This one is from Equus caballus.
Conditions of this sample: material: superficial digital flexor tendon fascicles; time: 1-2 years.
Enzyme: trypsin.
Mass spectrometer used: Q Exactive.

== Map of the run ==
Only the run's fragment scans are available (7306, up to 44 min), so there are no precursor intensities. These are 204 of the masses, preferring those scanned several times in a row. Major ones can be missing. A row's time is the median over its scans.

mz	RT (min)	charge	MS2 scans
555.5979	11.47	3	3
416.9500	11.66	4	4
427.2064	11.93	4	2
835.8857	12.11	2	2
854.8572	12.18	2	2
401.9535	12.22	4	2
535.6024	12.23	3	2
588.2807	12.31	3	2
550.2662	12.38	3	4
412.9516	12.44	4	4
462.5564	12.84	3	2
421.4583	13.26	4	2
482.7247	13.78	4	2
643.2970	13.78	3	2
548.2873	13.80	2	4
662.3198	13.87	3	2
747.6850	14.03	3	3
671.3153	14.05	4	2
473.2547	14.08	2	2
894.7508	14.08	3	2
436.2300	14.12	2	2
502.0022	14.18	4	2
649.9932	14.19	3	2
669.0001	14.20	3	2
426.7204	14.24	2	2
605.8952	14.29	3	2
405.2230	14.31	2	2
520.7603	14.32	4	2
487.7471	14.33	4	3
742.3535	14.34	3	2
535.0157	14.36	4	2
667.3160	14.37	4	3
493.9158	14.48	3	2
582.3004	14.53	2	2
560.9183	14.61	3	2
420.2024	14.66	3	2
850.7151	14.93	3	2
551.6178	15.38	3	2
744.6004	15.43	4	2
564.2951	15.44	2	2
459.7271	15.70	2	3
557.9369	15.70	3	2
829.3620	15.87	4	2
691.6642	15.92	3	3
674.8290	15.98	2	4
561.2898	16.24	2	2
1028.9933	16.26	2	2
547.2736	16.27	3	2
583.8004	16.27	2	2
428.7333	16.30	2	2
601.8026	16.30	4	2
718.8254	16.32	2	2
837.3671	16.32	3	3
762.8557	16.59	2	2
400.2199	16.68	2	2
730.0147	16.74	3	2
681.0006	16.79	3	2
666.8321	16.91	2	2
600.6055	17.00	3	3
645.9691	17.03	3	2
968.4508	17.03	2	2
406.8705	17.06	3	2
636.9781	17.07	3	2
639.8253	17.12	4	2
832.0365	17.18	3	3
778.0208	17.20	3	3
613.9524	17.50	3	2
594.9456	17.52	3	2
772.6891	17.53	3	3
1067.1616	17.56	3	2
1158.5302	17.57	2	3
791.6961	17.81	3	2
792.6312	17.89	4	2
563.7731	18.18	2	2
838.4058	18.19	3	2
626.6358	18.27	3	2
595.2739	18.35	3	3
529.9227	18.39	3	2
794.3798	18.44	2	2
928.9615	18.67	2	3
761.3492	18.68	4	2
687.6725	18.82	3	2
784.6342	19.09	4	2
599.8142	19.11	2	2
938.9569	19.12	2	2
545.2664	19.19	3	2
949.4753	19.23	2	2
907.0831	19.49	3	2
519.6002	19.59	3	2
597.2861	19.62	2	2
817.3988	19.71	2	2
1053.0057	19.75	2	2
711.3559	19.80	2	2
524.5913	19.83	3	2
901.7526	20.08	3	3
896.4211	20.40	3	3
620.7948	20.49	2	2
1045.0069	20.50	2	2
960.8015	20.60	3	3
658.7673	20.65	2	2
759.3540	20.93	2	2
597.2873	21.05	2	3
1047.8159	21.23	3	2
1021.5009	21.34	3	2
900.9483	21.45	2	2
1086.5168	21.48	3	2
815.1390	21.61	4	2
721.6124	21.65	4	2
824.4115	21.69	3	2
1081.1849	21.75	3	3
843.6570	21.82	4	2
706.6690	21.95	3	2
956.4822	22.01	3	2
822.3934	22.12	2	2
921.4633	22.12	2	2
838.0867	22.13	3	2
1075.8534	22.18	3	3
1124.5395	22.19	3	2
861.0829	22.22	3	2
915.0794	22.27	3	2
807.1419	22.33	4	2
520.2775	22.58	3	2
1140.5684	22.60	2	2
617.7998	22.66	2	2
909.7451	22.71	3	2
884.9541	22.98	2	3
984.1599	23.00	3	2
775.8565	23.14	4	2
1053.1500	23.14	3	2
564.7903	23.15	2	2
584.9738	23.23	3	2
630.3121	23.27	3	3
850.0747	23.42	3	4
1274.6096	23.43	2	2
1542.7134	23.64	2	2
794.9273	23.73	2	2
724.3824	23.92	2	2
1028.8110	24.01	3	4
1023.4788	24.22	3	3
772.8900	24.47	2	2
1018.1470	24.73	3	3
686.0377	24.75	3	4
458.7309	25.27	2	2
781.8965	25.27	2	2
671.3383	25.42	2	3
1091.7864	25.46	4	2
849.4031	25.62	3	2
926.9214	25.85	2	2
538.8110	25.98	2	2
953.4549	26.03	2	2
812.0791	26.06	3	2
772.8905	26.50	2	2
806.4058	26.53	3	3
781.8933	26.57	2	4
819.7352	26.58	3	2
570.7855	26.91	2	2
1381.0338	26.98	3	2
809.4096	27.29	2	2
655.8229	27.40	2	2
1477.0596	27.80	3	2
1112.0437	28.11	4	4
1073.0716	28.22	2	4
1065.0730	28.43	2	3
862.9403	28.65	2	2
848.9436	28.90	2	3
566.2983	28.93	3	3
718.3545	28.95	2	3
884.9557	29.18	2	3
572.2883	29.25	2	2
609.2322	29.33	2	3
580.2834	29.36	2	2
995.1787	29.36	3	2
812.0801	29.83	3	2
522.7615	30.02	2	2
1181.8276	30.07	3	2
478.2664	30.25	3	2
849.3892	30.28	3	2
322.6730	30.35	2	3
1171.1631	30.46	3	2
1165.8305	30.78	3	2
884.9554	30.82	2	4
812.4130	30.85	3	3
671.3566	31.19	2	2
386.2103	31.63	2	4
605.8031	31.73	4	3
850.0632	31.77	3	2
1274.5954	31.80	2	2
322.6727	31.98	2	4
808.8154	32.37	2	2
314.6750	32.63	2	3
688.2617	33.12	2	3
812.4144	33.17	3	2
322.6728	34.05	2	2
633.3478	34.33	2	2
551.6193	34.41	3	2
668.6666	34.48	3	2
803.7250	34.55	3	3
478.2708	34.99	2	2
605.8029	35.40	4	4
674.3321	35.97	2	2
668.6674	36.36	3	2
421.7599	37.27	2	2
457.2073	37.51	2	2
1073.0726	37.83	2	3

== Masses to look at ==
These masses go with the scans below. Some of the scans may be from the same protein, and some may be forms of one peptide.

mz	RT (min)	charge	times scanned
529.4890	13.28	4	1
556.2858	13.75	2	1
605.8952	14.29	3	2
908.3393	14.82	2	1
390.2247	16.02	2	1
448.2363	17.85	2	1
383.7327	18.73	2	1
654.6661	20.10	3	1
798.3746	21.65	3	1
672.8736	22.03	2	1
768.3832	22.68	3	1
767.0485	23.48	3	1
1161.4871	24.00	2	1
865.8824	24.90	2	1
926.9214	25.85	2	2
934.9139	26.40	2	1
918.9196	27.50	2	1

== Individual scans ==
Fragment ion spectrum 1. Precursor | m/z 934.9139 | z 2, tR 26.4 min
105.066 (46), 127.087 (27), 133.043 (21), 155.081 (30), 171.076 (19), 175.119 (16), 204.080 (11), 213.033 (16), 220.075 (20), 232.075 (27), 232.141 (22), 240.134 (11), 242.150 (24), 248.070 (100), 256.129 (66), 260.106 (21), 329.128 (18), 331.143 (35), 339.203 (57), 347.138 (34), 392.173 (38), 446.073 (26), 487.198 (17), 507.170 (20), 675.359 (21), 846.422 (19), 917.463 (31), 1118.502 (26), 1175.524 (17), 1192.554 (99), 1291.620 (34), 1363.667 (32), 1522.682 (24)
Annotated peaks: 175.12 -> y1, 232.14 -> y2, 392.17 -> y3, 675.36 -> y6, 846.42 -> y8, 917.46 -> y9, 1192.55 -> y11, 1291.62 -> y12, 1522.68 -> y14, 248.07 -> b2, 347.14 -> b3, 507.17 -> b4, 1118.50 -> y10-NH3, 1175.52 -> y11-NH3, 329.13 -> b3-H2O, 220.08 -> a2, 204.08 -> int(C[+57.0215]A-CO), 232.08 -> int(C[+57.0215]A), 260.11 -> int(C[+57.0215]V), 331.14 -> int(VC[+57.0215]A), 133.04 -> C(cam) immonium
Shortlist:
  SC[+57.0215]VC[+57.0215]AVGW[+31.9898]AGNGLLC[+57.0215]GR (90%)
Protein: Cartilage oligomeric matrix protein (COMP, F6U3D3)

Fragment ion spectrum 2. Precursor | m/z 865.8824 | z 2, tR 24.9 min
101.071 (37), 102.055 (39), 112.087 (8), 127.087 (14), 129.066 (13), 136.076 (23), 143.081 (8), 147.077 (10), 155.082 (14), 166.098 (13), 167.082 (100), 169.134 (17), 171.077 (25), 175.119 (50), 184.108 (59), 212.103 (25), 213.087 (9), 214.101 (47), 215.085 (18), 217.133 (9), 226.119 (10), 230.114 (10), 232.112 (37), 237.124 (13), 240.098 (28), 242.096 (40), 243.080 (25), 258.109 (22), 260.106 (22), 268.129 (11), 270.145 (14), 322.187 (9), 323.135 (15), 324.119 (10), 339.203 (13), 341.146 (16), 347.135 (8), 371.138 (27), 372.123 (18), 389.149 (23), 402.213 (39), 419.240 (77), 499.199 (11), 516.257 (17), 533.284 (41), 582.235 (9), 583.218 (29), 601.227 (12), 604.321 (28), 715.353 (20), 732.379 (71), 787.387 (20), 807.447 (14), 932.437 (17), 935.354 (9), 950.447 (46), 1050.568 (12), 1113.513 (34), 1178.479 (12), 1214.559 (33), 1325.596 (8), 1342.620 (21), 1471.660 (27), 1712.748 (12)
Annotated peaks: 175.12 -> y1, 322.19 -> y2, 419.24 -> y3, 533.28 -> y4, 604.32 -> y5, 732.38 -> y6, 950.45 -> y7, 1113.51 -> y8, 1214.56 -> y9, 1342.62 -> y10, 1471.66 -> y11, 260.11 -> b2, 389.15 -> b3, 402.21 -> y3-NH3, 516.26 -> y4-NH3, 715.35 -> y6-NH3, 1325.60 -> y10-NH3, 242.10 -> b2-H2O, 243.08 -> b2-NH3, 371.14 -> b3-H2O, 372.12 -> b3-NH3, 499.20 -> b4-H2O, 601.23 -> b5-NH3, 101.07 -> a1, 232.11 -> a2, 184.11 -> int(NP-CO), 212.10 -> int(NP), 230.11 -> int(QT), 240.10 -> int(EQ-H2O), 258.11 -> int(EQ), 347.14 -> int(W[+31.9898]Q), 102.06 -> E immonium, 112.09 -> R-NH3 immonium, 136.08 -> Y immonium
Shortlist:
  QMEQTYW[+31.9898]QANPFR (90%)
Protein: Cartilage oligomeric matrix protein (COMP, F6U3D3)

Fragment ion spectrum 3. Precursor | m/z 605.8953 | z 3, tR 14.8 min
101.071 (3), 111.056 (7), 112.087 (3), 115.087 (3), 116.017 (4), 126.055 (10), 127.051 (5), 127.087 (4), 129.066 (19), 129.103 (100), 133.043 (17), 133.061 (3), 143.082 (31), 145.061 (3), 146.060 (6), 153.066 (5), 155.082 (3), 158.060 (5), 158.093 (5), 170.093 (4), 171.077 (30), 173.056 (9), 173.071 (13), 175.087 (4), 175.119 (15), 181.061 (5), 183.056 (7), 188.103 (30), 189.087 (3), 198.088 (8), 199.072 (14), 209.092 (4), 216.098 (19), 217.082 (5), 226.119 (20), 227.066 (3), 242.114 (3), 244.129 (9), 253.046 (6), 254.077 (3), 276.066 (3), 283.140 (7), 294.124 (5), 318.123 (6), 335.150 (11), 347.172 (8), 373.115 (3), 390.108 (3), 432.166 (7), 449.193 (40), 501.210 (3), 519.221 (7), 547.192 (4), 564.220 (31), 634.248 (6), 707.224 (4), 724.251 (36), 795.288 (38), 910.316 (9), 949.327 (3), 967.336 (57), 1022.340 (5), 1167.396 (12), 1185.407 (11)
Annotated peaks: 175.12 -> y1, 335.15 -> y2, 449.19 -> y3, 564.22 -> y4, 724.25 -> y5, 795.29 -> y6, 910.32 -> y7, 967.34 -> y8, 1185.41 -> y9, 216.10 -> b2, 158.09 -> y1-NH3, 318.12 -> y2-NH3, 432.17 -> y3-NH3, 547.19 -> y4-NH3, 707.22 -> y5-NH3, 949.33 -> y8-H2O, 1167.40 -> y9-H2O, 198.09 -> b2-H2O, 199.07 -> b2-NH3, 188.10 -> a2, 145.06 -> int(DG-CO), 173.06 -> int(DG), 189.09 -> int(TD-CO), 217.08 -> int(TD), 244.13 -> int(DK), 276.07 -> int(C[+57.0215]D), 347.17 -> int(KW[+31.9898]), 390.11 -> int(C[+57.0215]DN), 519.22 -> int(GDKW[+31.9898]), 112.09 -> R-NH3 immonium, 133.04 -> C(cam) immonium
Shortlist:
  NTDGDKW[+31.9898]GDAC[+57.0215]DNC[+57.0215]R (90%)
Protein: Cartilage oligomeric matrix protein (COMP, F6U3D3)

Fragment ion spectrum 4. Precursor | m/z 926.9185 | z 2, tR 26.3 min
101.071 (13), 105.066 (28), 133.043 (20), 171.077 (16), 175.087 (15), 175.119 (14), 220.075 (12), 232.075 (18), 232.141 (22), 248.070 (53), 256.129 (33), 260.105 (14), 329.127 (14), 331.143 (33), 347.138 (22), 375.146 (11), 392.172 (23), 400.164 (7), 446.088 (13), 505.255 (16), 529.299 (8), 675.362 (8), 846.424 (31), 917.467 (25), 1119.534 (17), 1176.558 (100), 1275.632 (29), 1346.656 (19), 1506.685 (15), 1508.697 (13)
Against scan 1, the neutral mass is about 15.99 Da lighter. Recurring here: that scan's b2, b3, y1, y2, y3, y6, y8 and y9. Moved by the same mass: that scan's y11 to 1176.56, y12 to 1275.63, y14 to 1506.69.
Annotated peaks: 175.12 -> y1, 232.14 -> y2, 392.17 -> y3, 505.26 -> y4, 675.36 -> y6, 846.42 -> y8, 917.47 -> y9, 1119.53 -> y10, 1176.56 -> y11, 1275.63 -> y12, 1346.66 -> y13, 1506.69 -> y14, 248.07 -> b2, 347.14 -> b3, 375.15 -> y3-NH3, 329.13 -> b3-H2O, 220.08 -> a2, 232.08 -> int(C[+57.0215]A), 260.11 -> int(C[+57.0215]V), 331.14 -> int(VC[+57.0215]A), 133.04 -> C(cam) immonium
Shortlist:
  SC[+57.0215]VC[+57.0215]AVGW[+15.9949]AGNGLLC[+57.0215]GR (90%)
Protein: Cartilage oligomeric matrix protein (COMP, F6U3D3)

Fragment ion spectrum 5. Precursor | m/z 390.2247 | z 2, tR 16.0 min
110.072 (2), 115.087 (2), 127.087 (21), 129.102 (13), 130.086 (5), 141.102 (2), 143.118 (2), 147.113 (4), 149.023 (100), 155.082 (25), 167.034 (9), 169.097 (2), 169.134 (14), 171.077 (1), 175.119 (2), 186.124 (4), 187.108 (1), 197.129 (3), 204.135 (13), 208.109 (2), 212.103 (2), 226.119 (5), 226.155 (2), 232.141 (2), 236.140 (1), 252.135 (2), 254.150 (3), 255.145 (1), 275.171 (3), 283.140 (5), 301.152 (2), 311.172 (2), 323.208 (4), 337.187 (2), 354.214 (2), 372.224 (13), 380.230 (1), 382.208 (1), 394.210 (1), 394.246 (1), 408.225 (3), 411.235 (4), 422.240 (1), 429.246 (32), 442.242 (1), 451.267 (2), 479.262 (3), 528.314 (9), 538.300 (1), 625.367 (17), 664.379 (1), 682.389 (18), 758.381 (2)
Annotated peaks: 147.11 -> y1, 204.14 -> y2, 275.17 -> y3, 372.22 -> y4, 429.25 -> y5, 528.31 -> y6, 625.37 -> y7, 682.39 -> y8, 155.08 -> b2, 252.14 -> b3, 408.23 -> b5, 129.10 -> y1-H2O, 130.09 -> y1-NH3, 186.12 -> y2-H2O, 187.11 -> y2-NH3, 354.21 -> y4-H2O, 127.09 -> a2, 380.23 -> a5, 141.10 -> int(PA-CO), 169.10 -> int(PA), 169.13 -> int(PV-CO), 197.13 -> int(PV), 226.12 -> int(GPA), 254.15 -> int(GPV), 283.14 -> int(GPAG), 311.17 -> int(GPVG), 422.24 -> int(PVGPA), 479.26 -> int(PVGPAG)
Shortlist:
  PGPVGPAGK (99%)
Protein: Collagen type I alpha 1 chain (COL1A1, A0A9L0RB71)

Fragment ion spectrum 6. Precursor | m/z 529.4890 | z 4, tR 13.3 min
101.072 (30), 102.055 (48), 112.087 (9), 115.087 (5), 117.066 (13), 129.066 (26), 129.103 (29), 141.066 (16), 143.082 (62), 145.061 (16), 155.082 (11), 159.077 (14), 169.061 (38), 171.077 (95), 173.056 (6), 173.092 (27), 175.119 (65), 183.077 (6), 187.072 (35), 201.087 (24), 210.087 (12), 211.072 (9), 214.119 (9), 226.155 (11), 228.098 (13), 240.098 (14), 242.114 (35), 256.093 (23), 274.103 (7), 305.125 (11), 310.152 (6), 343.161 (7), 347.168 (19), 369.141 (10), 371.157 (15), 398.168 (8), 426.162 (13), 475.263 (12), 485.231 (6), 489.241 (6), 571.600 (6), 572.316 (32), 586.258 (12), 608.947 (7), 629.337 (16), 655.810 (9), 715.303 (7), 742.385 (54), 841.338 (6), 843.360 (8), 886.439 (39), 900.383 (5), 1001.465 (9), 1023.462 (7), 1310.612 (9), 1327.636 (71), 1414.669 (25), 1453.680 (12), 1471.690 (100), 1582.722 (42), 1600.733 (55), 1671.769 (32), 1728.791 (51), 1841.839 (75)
Annotated peaks: 175.12 -> y1, 347.17 -> y3, 475.26 -> y4, 572.32 -> y5, 629.34 -> y6, 742.39 -> y7, 886.44 -> y9, 1001.47 -> y10, 1327.64 -> y13, 1414.67 -> y14, 1471.69 -> y15, 1600.73 -> y16, 1671.77 -> y17, 1728.79 -> y18, 1841.84 -> y19, 187.07 -> b2, 274.10 -> b3, 1310.61 -> y13-NH3, 655.81 -> y13-NH3++, 1453.68 -> y15-H2O, 1582.72 -> y16-H2O, 169.06 -> b2-H2O, 256.09 -> b3-H2O, 369.14 -> b4-H2O, 426.16 -> b5-H2O, 102.06 -> a1, 159.08 -> a2, 101.07 -> int(GA-CO), 117.07 -> int(GS-CO), 129.07 -> int(GA), 143.08 -> int(P[+15.9949]G-CO), 145.06 -> int(GS), 155.08 -> int(GP), 171.08 -> int(P[+15.9949]G), 173.06 -> int(DG), 173.09 -> int(SP[+15.9949]-CO), 183.08 -> int(SP[+15.9949]-H2O), 201.09 -> int(SP[+15.9949]), 226.16 -> int(PK), 242.11 -> int(P[+15.9949]GA), 371.16 -> int(P[+15.9949]GAE), 586.26 -> int(P[+15.9949]GRDGS), 112.09 -> R-NH3 immonium
Shortlist:
  EGSP[+15.9949]GAEGSP[+15.9949]GRDGSP[+15.9949]GPKGDR (75%)
  something else (25%)
Protein: Collagen type I alpha 1 chain (COL1A1, A0A9L0RB71), if the peptide is right

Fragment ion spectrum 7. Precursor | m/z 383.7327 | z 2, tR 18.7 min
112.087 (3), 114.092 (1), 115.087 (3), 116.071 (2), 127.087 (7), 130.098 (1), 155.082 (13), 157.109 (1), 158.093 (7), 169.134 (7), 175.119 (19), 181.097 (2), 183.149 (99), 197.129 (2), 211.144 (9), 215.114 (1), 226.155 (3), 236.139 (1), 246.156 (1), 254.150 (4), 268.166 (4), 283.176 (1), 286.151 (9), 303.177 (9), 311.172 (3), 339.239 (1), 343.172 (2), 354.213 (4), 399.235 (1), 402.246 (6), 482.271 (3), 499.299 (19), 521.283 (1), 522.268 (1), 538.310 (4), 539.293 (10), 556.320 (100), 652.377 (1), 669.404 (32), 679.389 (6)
Annotated peaks: 175.12 -> y1, 246.16 -> y2, 303.18 -> y3, 402.25 -> y4, 499.30 -> y5, 556.32 -> y6, 669.40 -> y7, 211.14 -> b2, 268.17 -> b3, 157.11 -> y1-H2O, 158.09 -> y1-NH3, 286.15 -> y3-NH3, 482.27 -> y5-NH3, 539.29 -> y6-NH3, 652.38 -> y7-NH3, 183.15 -> a2, 127.09 -> int(GP-CO), 155.08 -> int(GP), 169.13 -> int(PV-CO), 197.13 -> int(PV), 254.15 -> int(GPV), 311.17 -> int(GPVG), 112.09 -> R-NH3 immonium
Shortlist:
  PIGPVGAR (99%)
Protein: Collagen type I alpha 1 chain (COL1A1, A0A9L0RB71)

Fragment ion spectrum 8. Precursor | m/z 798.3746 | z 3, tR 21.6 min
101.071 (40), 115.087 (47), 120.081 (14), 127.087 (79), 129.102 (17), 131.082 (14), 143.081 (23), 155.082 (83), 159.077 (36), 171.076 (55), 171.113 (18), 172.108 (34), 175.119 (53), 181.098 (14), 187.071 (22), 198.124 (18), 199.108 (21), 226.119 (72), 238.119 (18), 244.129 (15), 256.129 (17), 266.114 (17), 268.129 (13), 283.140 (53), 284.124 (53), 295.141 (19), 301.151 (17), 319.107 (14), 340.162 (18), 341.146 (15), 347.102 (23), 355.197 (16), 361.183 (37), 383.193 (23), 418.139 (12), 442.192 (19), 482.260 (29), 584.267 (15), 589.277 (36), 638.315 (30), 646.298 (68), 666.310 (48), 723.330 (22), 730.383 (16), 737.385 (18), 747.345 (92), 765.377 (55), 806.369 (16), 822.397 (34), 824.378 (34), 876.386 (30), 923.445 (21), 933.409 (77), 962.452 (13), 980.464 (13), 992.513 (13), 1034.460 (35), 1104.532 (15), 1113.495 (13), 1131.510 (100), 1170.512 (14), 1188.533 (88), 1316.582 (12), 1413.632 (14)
Annotated peaks: 175.12 -> y1, 361.18 -> y3, 181.10 -> y3++, 589.28 -> y5, 295.14 -> y5++, 646.30 -> y6, 747.35 -> y7, 876.39 -> y8, 933.41 -> y9, 1034.46 -> y10, 1131.51 -> y11, 1188.53 -> y12, 1316.58 -> y13, 1413.63 -> y14, 159.08 -> b2, 442.19 -> b5, 824.38 -> b9, 923.45 -> b10, 980.46 -> b11, 1113.50 -> y11-H2O, 1170.51 -> y12-H2O, 806.37 -> b9-H2O, 962.45 -> b11-H2O, 131.08 -> a2, 244.13 -> a3, 127.09 -> int(GP-CO), 143.08 -> int(GP[+15.9949]-CO), 155.08 -> int(GP), 171.08 -> int(GP[+15.9949]), 171.11 -> int(PT-CO), 187.07 -> int(GE), 198.12 -> int(PQ-CO), 199.11 -> int(PT), 226.12 -> int(PQ), 238.12 -> int(GPT-H2O), 256.13 -> int(GPT), 283.14 -> int(GPQ), 284.12 -> int(GP[+15.9949]P[+15.9949]), 340.16 -> int(GPQG), 341.15 -> int(GP[+15.9949]P[+15.9949]G), 383.19 -> int(P[+15.9949]P[+15.9949]GV), 482.26 -> int(P[+15.9949]P[+15.9949]GVV), 101.07 -> Q immonium
Shortlist:
  TGP[+15.9949]P[+15.9949]GP[+15.9949]P[+15.9949]GVVGPQGPTGETGPMGER (55%)
  something else (45%)
Protein: Collagen type V alpha 1 chain (COL5A1, A0A5F5PRZ7), if the peptide is right

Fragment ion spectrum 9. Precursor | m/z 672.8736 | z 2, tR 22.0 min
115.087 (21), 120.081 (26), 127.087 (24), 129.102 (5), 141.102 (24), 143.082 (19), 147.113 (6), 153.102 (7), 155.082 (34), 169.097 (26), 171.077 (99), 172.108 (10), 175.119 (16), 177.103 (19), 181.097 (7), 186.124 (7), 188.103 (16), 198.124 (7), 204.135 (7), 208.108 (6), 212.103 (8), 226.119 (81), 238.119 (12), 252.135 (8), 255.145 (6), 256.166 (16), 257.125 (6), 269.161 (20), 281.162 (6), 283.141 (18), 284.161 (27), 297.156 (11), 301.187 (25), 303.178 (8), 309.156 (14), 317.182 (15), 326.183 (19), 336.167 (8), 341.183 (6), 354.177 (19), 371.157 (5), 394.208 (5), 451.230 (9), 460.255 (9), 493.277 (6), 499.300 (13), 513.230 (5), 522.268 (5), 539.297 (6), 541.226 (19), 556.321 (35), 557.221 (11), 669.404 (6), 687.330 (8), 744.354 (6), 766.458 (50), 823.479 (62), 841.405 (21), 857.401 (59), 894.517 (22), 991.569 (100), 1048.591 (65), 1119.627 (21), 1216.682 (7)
Compared with scan 7, this peptide measures about 578.28 Da heavier. Shared peaks include scan 7's y1, y3, y5, y6 and y7.
Annotated peaks: 175.12 -> y1, 303.18 -> y3, 499.30 -> y5, 556.32 -> y6, 669.40 -> y7, 766.46 -> y8, 823.48 -> y9, 894.52 -> y10, 991.57 -> y11, 1048.59 -> y12, 1119.63 -> y13, 1216.68 -> y14, 226.12 -> b3, 297.16 -> b4, 354.18 -> b5, 451.23 -> b6, 522.27 -> b7, 539.30 -> y6-NH3, 208.11 -> b3-H2O, 336.17 -> b5-H2O, 198.12 -> a3, 269.16 -> a4, 326.18 -> a5, 127.09 -> int(GP-CO), 141.10 -> int(PA-CO), 155.08 -> int(GP), 169.10 -> int(PA), 283.14 -> int(GPAG), 394.21 -> int(PAGPA), 493.28 -> int(PAGPIG)
Shortlist:
  AGPAGPAGPIGPVGAR (99%)
Protein: Collagen type I alpha 1 chain (COL1A1, A0A9L0RB71)

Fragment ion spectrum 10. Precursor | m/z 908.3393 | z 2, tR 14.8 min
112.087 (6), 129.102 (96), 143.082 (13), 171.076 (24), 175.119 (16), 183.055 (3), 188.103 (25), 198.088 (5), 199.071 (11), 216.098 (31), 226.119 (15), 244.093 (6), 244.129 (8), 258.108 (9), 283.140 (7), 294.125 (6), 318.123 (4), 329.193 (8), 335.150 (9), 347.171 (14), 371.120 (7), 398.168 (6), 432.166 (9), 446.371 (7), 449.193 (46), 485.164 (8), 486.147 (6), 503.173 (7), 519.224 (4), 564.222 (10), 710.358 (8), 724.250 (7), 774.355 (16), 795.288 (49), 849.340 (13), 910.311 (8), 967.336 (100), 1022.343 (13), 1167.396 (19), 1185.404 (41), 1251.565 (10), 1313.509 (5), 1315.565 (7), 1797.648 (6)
Same neutral mass as scan 3, in a different charge state and at about the same time. Shared peaks include that scan's y2, y3, y4, y5, y6, y7, y8 and y9.
Annotated peaks: 175.12 -> y1, 335.15 -> y2, 449.19 -> y3, 564.22 -> y4, 724.25 -> y5, 795.29 -> y6, 910.31 -> y7, 967.34 -> y8, 1185.40 -> y9, 1313.51 -> y10, 216.10 -> b2, 503.17 -> b5, 849.34 -> b7, 318.12 -> y2-NH3, 432.17 -> y3-NH3, 1167.40 -> y9-H2O, 198.09 -> b2-H2O, 199.07 -> b2-NH3, 371.12 -> b4-NH3, 485.16 -> b5-H2O, 486.15 -> b5-NH3, 188.10 -> a2, 244.09 -> int(GDA), 244.13 -> int(DK), 347.17 -> int(KW[+31.9898]), 519.22 -> int(GDKW[+31.9898]), 112.09 -> R-NH3 immonium
Shortlist:
  NTDGDKW[+31.9898]GDAC[+57.0215]DNC[+57.0215]R (90%)
Protein: Cartilage oligomeric matrix protein (COMP, F6U3D3)

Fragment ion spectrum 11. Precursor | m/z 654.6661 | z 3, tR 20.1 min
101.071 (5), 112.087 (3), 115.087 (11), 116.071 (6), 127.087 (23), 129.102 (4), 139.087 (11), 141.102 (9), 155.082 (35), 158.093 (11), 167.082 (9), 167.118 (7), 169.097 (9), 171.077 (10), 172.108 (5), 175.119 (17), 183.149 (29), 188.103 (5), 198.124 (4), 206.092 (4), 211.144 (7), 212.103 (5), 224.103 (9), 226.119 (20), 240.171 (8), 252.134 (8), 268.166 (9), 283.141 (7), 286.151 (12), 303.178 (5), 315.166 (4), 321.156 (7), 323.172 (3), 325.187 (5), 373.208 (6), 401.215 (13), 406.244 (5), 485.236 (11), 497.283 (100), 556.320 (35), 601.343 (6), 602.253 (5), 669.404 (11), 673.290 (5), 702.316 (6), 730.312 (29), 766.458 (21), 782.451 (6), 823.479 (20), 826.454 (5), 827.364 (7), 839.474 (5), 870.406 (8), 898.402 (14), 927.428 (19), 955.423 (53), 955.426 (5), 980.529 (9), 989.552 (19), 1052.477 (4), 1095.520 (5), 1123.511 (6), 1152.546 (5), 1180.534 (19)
Relative to scan 9, this peptide measures about 617.24 Da heavier. The peaks in common include that scan's y1, y3, y6 and y7.
Annotated peaks: 175.12 -> y1, 303.18 -> y3, 556.32 -> y6, 669.40 -> y7, 782.45 -> y8, 839.47 -> y9, 602.25 -> b6, 673.29 -> b7, 730.31 -> b8, 827.36 -> b9, 898.40 -> b10, 955.42 -> b11, 1052.48 -> b12, 1123.51 -> b13, 1180.53 -> b14, 158.09 -> y1-NH3, 286.15 -> y3-NH3, 702.32 -> a8, 870.41 -> a10, 927.43 -> a11, 1095.52 -> a13, 1152.55 -> a14, 226.12 -> int(AGP), 268.17 -> int(IGP), 283.14 -> int(GPAG), 323.17 -> int(PAGP), 325.19 -> int(PVGA), 112.09 -> R-NH3 immonium
Shortlist:
  SGDRGEAGPAGPAGP[+15.9949]IGPVGAR (85%)
  something else (15%)
Protein: Collagen type I alpha 1 chain (COL1A1, A0A9L0RB71)

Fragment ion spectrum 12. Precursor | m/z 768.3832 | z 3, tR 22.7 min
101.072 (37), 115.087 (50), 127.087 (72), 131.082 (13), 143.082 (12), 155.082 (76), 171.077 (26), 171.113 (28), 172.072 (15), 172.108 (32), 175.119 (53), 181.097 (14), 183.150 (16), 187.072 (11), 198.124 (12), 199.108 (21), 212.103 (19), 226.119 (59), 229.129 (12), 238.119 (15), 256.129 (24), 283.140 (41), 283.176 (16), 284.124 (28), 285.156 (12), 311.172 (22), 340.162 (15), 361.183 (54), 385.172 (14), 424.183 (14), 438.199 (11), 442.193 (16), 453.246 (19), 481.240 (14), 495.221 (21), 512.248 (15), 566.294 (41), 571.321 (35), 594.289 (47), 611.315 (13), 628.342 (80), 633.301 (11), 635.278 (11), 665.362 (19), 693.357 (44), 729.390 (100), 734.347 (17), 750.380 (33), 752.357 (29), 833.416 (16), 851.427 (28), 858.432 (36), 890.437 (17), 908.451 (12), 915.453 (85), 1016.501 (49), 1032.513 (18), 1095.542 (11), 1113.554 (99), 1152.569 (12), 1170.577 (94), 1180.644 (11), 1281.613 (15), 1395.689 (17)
Annotated peaks: 175.12 -> y1, 361.18 -> y3, 181.10 -> y3++, 571.32 -> y5, 628.34 -> y6, 729.39 -> y7, 858.43 -> y8, 915.45 -> y9, 1016.50 -> y10, 1113.55 -> y11, 1170.58 -> y12, 1395.69 -> y14, 256.13 -> b3, 752.36 -> b9, 851.43 -> b10, 908.45 -> b11, 611.32 -> y6-NH3, 1095.54 -> y11-H2O, 1152.57 -> y12-H2O, 1281.61 -> y13-NH3, 238.12 -> b3-H2O, 635.28 -> b8-H2O, 734.35 -> b9-H2O, 833.42 -> b10-H2O, 890.44 -> b11-H2O, 131.08 -> a2, 127.09 -> int(GP-CO), 143.08 -> int(P[+15.9949]G-CO), 155.08 -> int(GP), 171.08 -> int(P[+15.9949]G), 171.11 -> int(IG), 187.07 -> int(GE), 198.12 -> int(PQ-CO), 199.11 -> int(PT), 226.12 -> int(PQ), 283.14 -> int(GPQ), 284.12 -> int(P[+15.9949]GP[+15.9949]), 340.16 -> int(GPQG), 385.17 -> int(PTGE), 438.20 -> int(PP[+15.9949]GP[+15.9949]G), 481.24 -> int(PQGPT), 495.22 -> int(PP[+15.9949]GP[+15.9949]GG), 101.07 -> Q immonium
Shortlist:
  TGPP[+15.9949]GP[+15.9949]GGVVGPQGPTGETGPIGER (55%)
  TGP[+15.9949]P[+15.9949]GPGGVVGPQGPTGETGPIGER (15%)
  something else (30%)
Protein: Collagen type XI alpha 1 chain (COL11A1, A0A5F5PZG0), if the peptide is right

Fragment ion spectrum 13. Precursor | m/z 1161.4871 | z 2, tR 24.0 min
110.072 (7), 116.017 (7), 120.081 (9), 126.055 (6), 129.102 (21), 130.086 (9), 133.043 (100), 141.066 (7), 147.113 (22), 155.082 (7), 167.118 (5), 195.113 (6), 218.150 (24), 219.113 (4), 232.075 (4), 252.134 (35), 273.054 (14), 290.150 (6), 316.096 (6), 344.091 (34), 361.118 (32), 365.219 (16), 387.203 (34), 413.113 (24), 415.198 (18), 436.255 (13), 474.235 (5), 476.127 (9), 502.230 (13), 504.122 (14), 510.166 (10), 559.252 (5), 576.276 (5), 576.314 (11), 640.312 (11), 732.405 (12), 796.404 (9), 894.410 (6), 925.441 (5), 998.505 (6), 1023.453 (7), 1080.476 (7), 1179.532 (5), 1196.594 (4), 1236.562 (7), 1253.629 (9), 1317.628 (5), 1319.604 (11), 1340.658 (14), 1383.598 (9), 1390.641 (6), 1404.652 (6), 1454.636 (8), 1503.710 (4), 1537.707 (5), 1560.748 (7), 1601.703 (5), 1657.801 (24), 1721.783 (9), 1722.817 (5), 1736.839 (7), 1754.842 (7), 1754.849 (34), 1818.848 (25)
Annotated peaks: 147.11 -> y1, 218.15 -> y2, 365.22 -> y3, 436.26 -> y4, 640.31 -> y6, 796.40 -> y8, 925.44 -> y9, 1317.63 -> y13, 1404.65 -> y14, 1721.78 -> y17, 1818.85 -> y18, 273.05 -> b2, 344.09 -> b3, 504.12 -> b4, 129.10 -> y1-H2O, 130.09 -> y1-NH3, 576.31 -> y6-CH4SO, 732.41 -> y8-CH4SO, 998.51 -> y10-CH4SO, 1253.63 -> y13-CH4SO, 1340.66 -> y14-CH4SO, 1560.75 -> y16-CH4SO, 1657.80 -> y17-CH4SO, 1754.85 -> y18-CH4SO, 116.02 -> a1, 316.10 -> a3, 476.13 -> a4, 252.13 -> int(PPG), 290.15 -> int(AFA), 361.12 -> int(EAC[+57.0215]), 415.20 -> int(PPGY), 502.23 -> int(PPGYS), 559.25 -> int(PPGYSG), 110.07 -> H immonium, 120.08 -> F immonium, 133.04 -> C(cam) immonium
Shortlist:
  C[+39.9949]EAC[+57.0215]PPGYSGPTHEGVGM[+15.9949]AFAK (75%)
  something else (25%)
Protein: Cartilage oligomeric matrix protein (COMP, F6U3D3), if the peptide is right

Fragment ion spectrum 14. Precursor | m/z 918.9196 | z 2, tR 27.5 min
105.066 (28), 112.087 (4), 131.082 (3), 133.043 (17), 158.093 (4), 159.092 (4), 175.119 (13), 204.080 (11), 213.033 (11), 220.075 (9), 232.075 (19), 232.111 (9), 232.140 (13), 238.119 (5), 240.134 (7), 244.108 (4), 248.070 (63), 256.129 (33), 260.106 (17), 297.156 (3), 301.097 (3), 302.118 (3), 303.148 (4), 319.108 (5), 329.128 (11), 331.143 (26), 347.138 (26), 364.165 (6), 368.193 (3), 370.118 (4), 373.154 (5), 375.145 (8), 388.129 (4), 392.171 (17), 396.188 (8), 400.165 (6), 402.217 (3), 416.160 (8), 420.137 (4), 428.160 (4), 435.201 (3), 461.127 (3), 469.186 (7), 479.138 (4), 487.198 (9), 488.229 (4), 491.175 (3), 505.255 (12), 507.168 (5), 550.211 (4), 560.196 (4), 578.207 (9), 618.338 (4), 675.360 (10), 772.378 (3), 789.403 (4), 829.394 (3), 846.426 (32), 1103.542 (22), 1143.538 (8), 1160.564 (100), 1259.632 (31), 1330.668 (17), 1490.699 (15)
Against scan 4, this peptide measures about 16.00 Da lighter. Shared peaks include scan 4's b2, b3, y1, y2, y3, y4, y6 and y8. Moved by the same mass: scan 4's y10 to 1103.54, y11 to 1160.56, y12 to 1259.63, y13 to 1330.67, y14 to 1490.70.
Annotated peaks: 175.12 -> y1, 232.14 -> y2, 392.17 -> y3, 505.26 -> y4, 618.34 -> y5, 675.36 -> y6, 789.40 -> y7, 846.43 -> y8, 1103.54 -> y10, 1160.56 -> y11, 1259.63 -> y12, 1330.67 -> y13, 1490.70 -> y14, 248.07 -> b2, 347.14 -> b3, 507.17 -> b4, 578.21 -> b5, 158.09 -> y1-NH3, 375.15 -> y3-NH3, 488.23 -> y4-NH3, 772.38 -> y7-NH3, 829.39 -> y8-NH3, 1143.54 -> y11-NH3, 329.13 -> b3-H2O, 560.20 -> b5-H2O, 220.08 -> a2, 550.21 -> a5, 204.08 -> int(C[+57.0215]A-CO), 232.08 -> int(C[+57.0215]A), 232.11 -> int(C[+57.0215]V-CO), 244.11 -> int(GW), 260.11 -> int(C[+57.0215]V), 331.14 -> int(VC[+57.0215]A), 420.14 -> int(C[+57.0215]VC[+57.0215]), 491.18 -> int(C[+57.0215]VC[+57.0215]A), 112.09 -> R-NH3 immonium, 133.04 -> C(cam) immonium, 159.09 -> W immonium
Shortlist:
  SC[+57.0215]VC[+57.0215]AVGWAGNGLLC[+57.0215]GR (99%)
Protein: Cartilage oligomeric matrix protein (COMP, F6U3D3)

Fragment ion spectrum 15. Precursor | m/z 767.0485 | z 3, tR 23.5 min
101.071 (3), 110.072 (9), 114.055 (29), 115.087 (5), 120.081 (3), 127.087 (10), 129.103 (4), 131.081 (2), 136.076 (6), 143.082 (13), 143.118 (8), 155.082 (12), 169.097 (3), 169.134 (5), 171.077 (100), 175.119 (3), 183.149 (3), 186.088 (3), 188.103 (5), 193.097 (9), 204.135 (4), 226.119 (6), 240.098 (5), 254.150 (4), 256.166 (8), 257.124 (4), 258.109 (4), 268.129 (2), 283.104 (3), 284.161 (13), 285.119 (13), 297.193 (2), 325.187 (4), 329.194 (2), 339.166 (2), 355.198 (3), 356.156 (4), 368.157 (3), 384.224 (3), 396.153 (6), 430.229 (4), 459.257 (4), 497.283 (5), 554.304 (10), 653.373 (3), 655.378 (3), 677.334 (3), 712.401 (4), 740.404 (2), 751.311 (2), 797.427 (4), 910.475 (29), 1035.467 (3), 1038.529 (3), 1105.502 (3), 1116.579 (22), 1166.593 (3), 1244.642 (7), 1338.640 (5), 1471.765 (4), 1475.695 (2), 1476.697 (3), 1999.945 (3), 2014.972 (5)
Annotated peaks: none made
Shortlist: unassigned

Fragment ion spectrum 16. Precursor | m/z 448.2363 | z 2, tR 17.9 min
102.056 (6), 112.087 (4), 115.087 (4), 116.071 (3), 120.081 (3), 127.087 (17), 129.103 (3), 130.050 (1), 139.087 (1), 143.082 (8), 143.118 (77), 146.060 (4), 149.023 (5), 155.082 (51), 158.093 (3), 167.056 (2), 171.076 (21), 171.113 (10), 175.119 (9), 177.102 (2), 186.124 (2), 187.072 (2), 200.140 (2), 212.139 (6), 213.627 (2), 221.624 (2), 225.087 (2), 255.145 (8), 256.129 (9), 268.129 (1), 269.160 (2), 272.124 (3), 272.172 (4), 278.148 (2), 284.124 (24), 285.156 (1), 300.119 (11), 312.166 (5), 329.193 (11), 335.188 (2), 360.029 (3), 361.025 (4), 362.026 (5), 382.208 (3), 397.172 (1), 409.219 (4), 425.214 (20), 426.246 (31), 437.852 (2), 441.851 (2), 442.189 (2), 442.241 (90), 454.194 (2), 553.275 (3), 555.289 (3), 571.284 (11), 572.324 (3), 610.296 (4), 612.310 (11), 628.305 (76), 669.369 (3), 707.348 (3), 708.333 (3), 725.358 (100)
Annotated peaks: 175.12 -> y1, 272.17 -> y2, 329.19 -> y3, 442.24 -> y4, 221.62 -> y4++, 571.28 -> y5, 628.31 -> y6, 725.36 -> y7, 171.11 -> b2, 158.09 -> y1-NH3, 255.15 -> y2-NH3, 312.17 -> y3-NH3, 425.21 -> y4-NH3, 553.28 -> y5-H2O, 610.30 -> y6-H2O, 707.35 -> y7-H2O, 708.33 -> y7-NH3, 143.12 -> a2, 127.09 -> int(PG-CO), 143.08 -> int(P[+15.9949]G-CO), 155.08 -> int(PG), 171.08 -> int(P[+15.9949]G), 187.07 -> int(GE), 268.13 -> int(P[+15.9949]GP), 284.12 -> int(PGE), 300.12 -> int(GEP[+15.9949]), 397.17 -> int(PGEP[+15.9949]), 454.19 -> int(PGEP[+15.9949]G), 102.06 -> E immonium, 112.09 -> R-NH3 immonium
Shortlist:
  GLPGEP[+15.9949]GPR (75%)
  something else (25%)
Protein: Collagen type V alpha 1 chain (COL5A1, A0A5F5PRZ7), if the peptide is right

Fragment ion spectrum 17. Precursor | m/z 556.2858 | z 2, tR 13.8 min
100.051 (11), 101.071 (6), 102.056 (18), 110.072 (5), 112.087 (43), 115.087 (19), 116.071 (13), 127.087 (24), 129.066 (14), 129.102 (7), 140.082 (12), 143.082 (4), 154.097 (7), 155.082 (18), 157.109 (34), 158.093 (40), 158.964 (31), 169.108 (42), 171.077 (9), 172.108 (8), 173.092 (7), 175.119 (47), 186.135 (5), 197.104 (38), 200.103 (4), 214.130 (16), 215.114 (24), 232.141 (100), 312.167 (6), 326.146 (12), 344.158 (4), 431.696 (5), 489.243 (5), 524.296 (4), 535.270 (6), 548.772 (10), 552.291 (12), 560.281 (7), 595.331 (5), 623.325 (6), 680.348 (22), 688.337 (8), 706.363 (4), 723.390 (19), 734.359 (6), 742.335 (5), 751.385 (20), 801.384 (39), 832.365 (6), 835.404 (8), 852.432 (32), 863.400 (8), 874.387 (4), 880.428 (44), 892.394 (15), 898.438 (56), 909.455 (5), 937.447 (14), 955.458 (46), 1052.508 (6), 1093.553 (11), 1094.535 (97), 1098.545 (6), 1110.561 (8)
Annotated peaks: 175.12 -> y1, 232.14 -> y2, 489.24 -> y5, 560.28 -> y6, 688.34 -> y8, 801.38 -> y9, 898.44 -> y10, 955.46 -> y11, 214.13 -> b2, 552.29 -> b6, 623.33 -> b7, 312.17 -> b7++, 680.35 -> b8, 751.39 -> b9, 880.43 -> b10, 937.45 -> b11, 157.11 -> y1-H2O, 158.09 -> y1-NH3, 215.11 -> y2-NH3, 344.16 -> y3-NH3, 197.10 -> b2-NH3, 734.36 -> b9-NH3, 863.40 -> b10-NH3, 186.14 -> a2, 524.30 -> a6, 595.33 -> a7, 723.39 -> a9, 852.43 -> a10, 909.46 -> a11, 101.07 -> int(GA-CO), 115.09 -> int(AA-CO), 127.09 -> int(GP-CO), 129.07 -> int(GA), 143.08 -> int(AA), 155.08 -> int(GP), 171.08 -> int(P[+15.9949]G), 200.10 -> int(GAA), 102.06 -> E immonium, 112.09 -> R-NH3 immonium
Shortlist:
  RGPP[+15.9949]GAAGAEGR (75%)
  something else (25%)
Protein: Collagen type XI alpha 1 chain (COL11A1, A0A5F5PZG0), if the peptide is right

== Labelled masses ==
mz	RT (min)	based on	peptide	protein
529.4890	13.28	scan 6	EGSP[+15.9949]GAEGSP[+15.9949]GRDGSP[+15.9949]GPKGDR (uncertain)	COL1A1, if the peptide is right
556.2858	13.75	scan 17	RGPP[+15.9949]GAAGAEGR (uncertain)	COL11A1, if the peptide is right
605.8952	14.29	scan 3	NTDGDKW[+31.9898]GDAC[+57.0215]DNC[+57.0215]R	COMP
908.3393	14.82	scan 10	NTDGDKW[+31.9898]GDAC[+57.0215]DNC[+57.0215]R	COMP
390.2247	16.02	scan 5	PGPVGPAGK	COL1A1
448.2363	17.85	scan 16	GLPGEP[+15.9949]GPR (uncertain)	COL5A1, if the peptide is right
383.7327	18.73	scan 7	PIGPVGAR	COL1A1
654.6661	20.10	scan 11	SGDRGEAGPAGPAGP[+15.9949]IGPVGAR	COL1A1
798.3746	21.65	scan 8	TGP[+15.9949]P[+15.9949]GP[+15.9949]P[+15.9949]GVVGPQGPTGETGPMGER (uncertain)	COL5A1, if the peptide is right
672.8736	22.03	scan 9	AGPAGPAGPIGPVGAR	COL1A1
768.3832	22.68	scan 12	TGPP[+15.9949]GP[+15.9949]GGVVGPQGPTGETGPIGER (uncertain)	COL11A1, if the peptide is right
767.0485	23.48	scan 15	not assigned	-
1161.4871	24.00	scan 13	C[+39.9949]EAC[+57.0215]PPGYSGPTHEGVGM[+15.9949]AFAK (uncertain)	COMP, if the peptide is right
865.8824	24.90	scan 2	QMEQTYW[+31.9898]QANPFR	COMP
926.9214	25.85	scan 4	SC[+57.0215]VC[+57.0215]AVGW[+15.9949]AGNGLLC[+57.0215]GR	COMP
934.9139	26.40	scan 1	SC[+57.0215]VC[+57.0215]AVGW[+31.9898]AGNGLLC[+57.0215]GR	COMP
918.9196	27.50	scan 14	SC[+57.0215]VC[+57.0215]AVGWAGNGLLC[+57.0215]GR	COMP

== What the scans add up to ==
- Scans 1, 2, 3, 4, 10 and 14: 3 peptides of Cartilage oligomeric matrix protein (COMP, F6U3D3). These scans cover residues 256-272, 342-356 and 620-632 of its 761 residues. Scan 13 may belong here too.
- Scans 5, 7, 9 and 11: 4 peptides of Collagen type I alpha 1 chain (COL1A1, A0A9L0RB71). These scans cover residues 1045-1075 of its 1455 residues. Scan 6 may belong here too.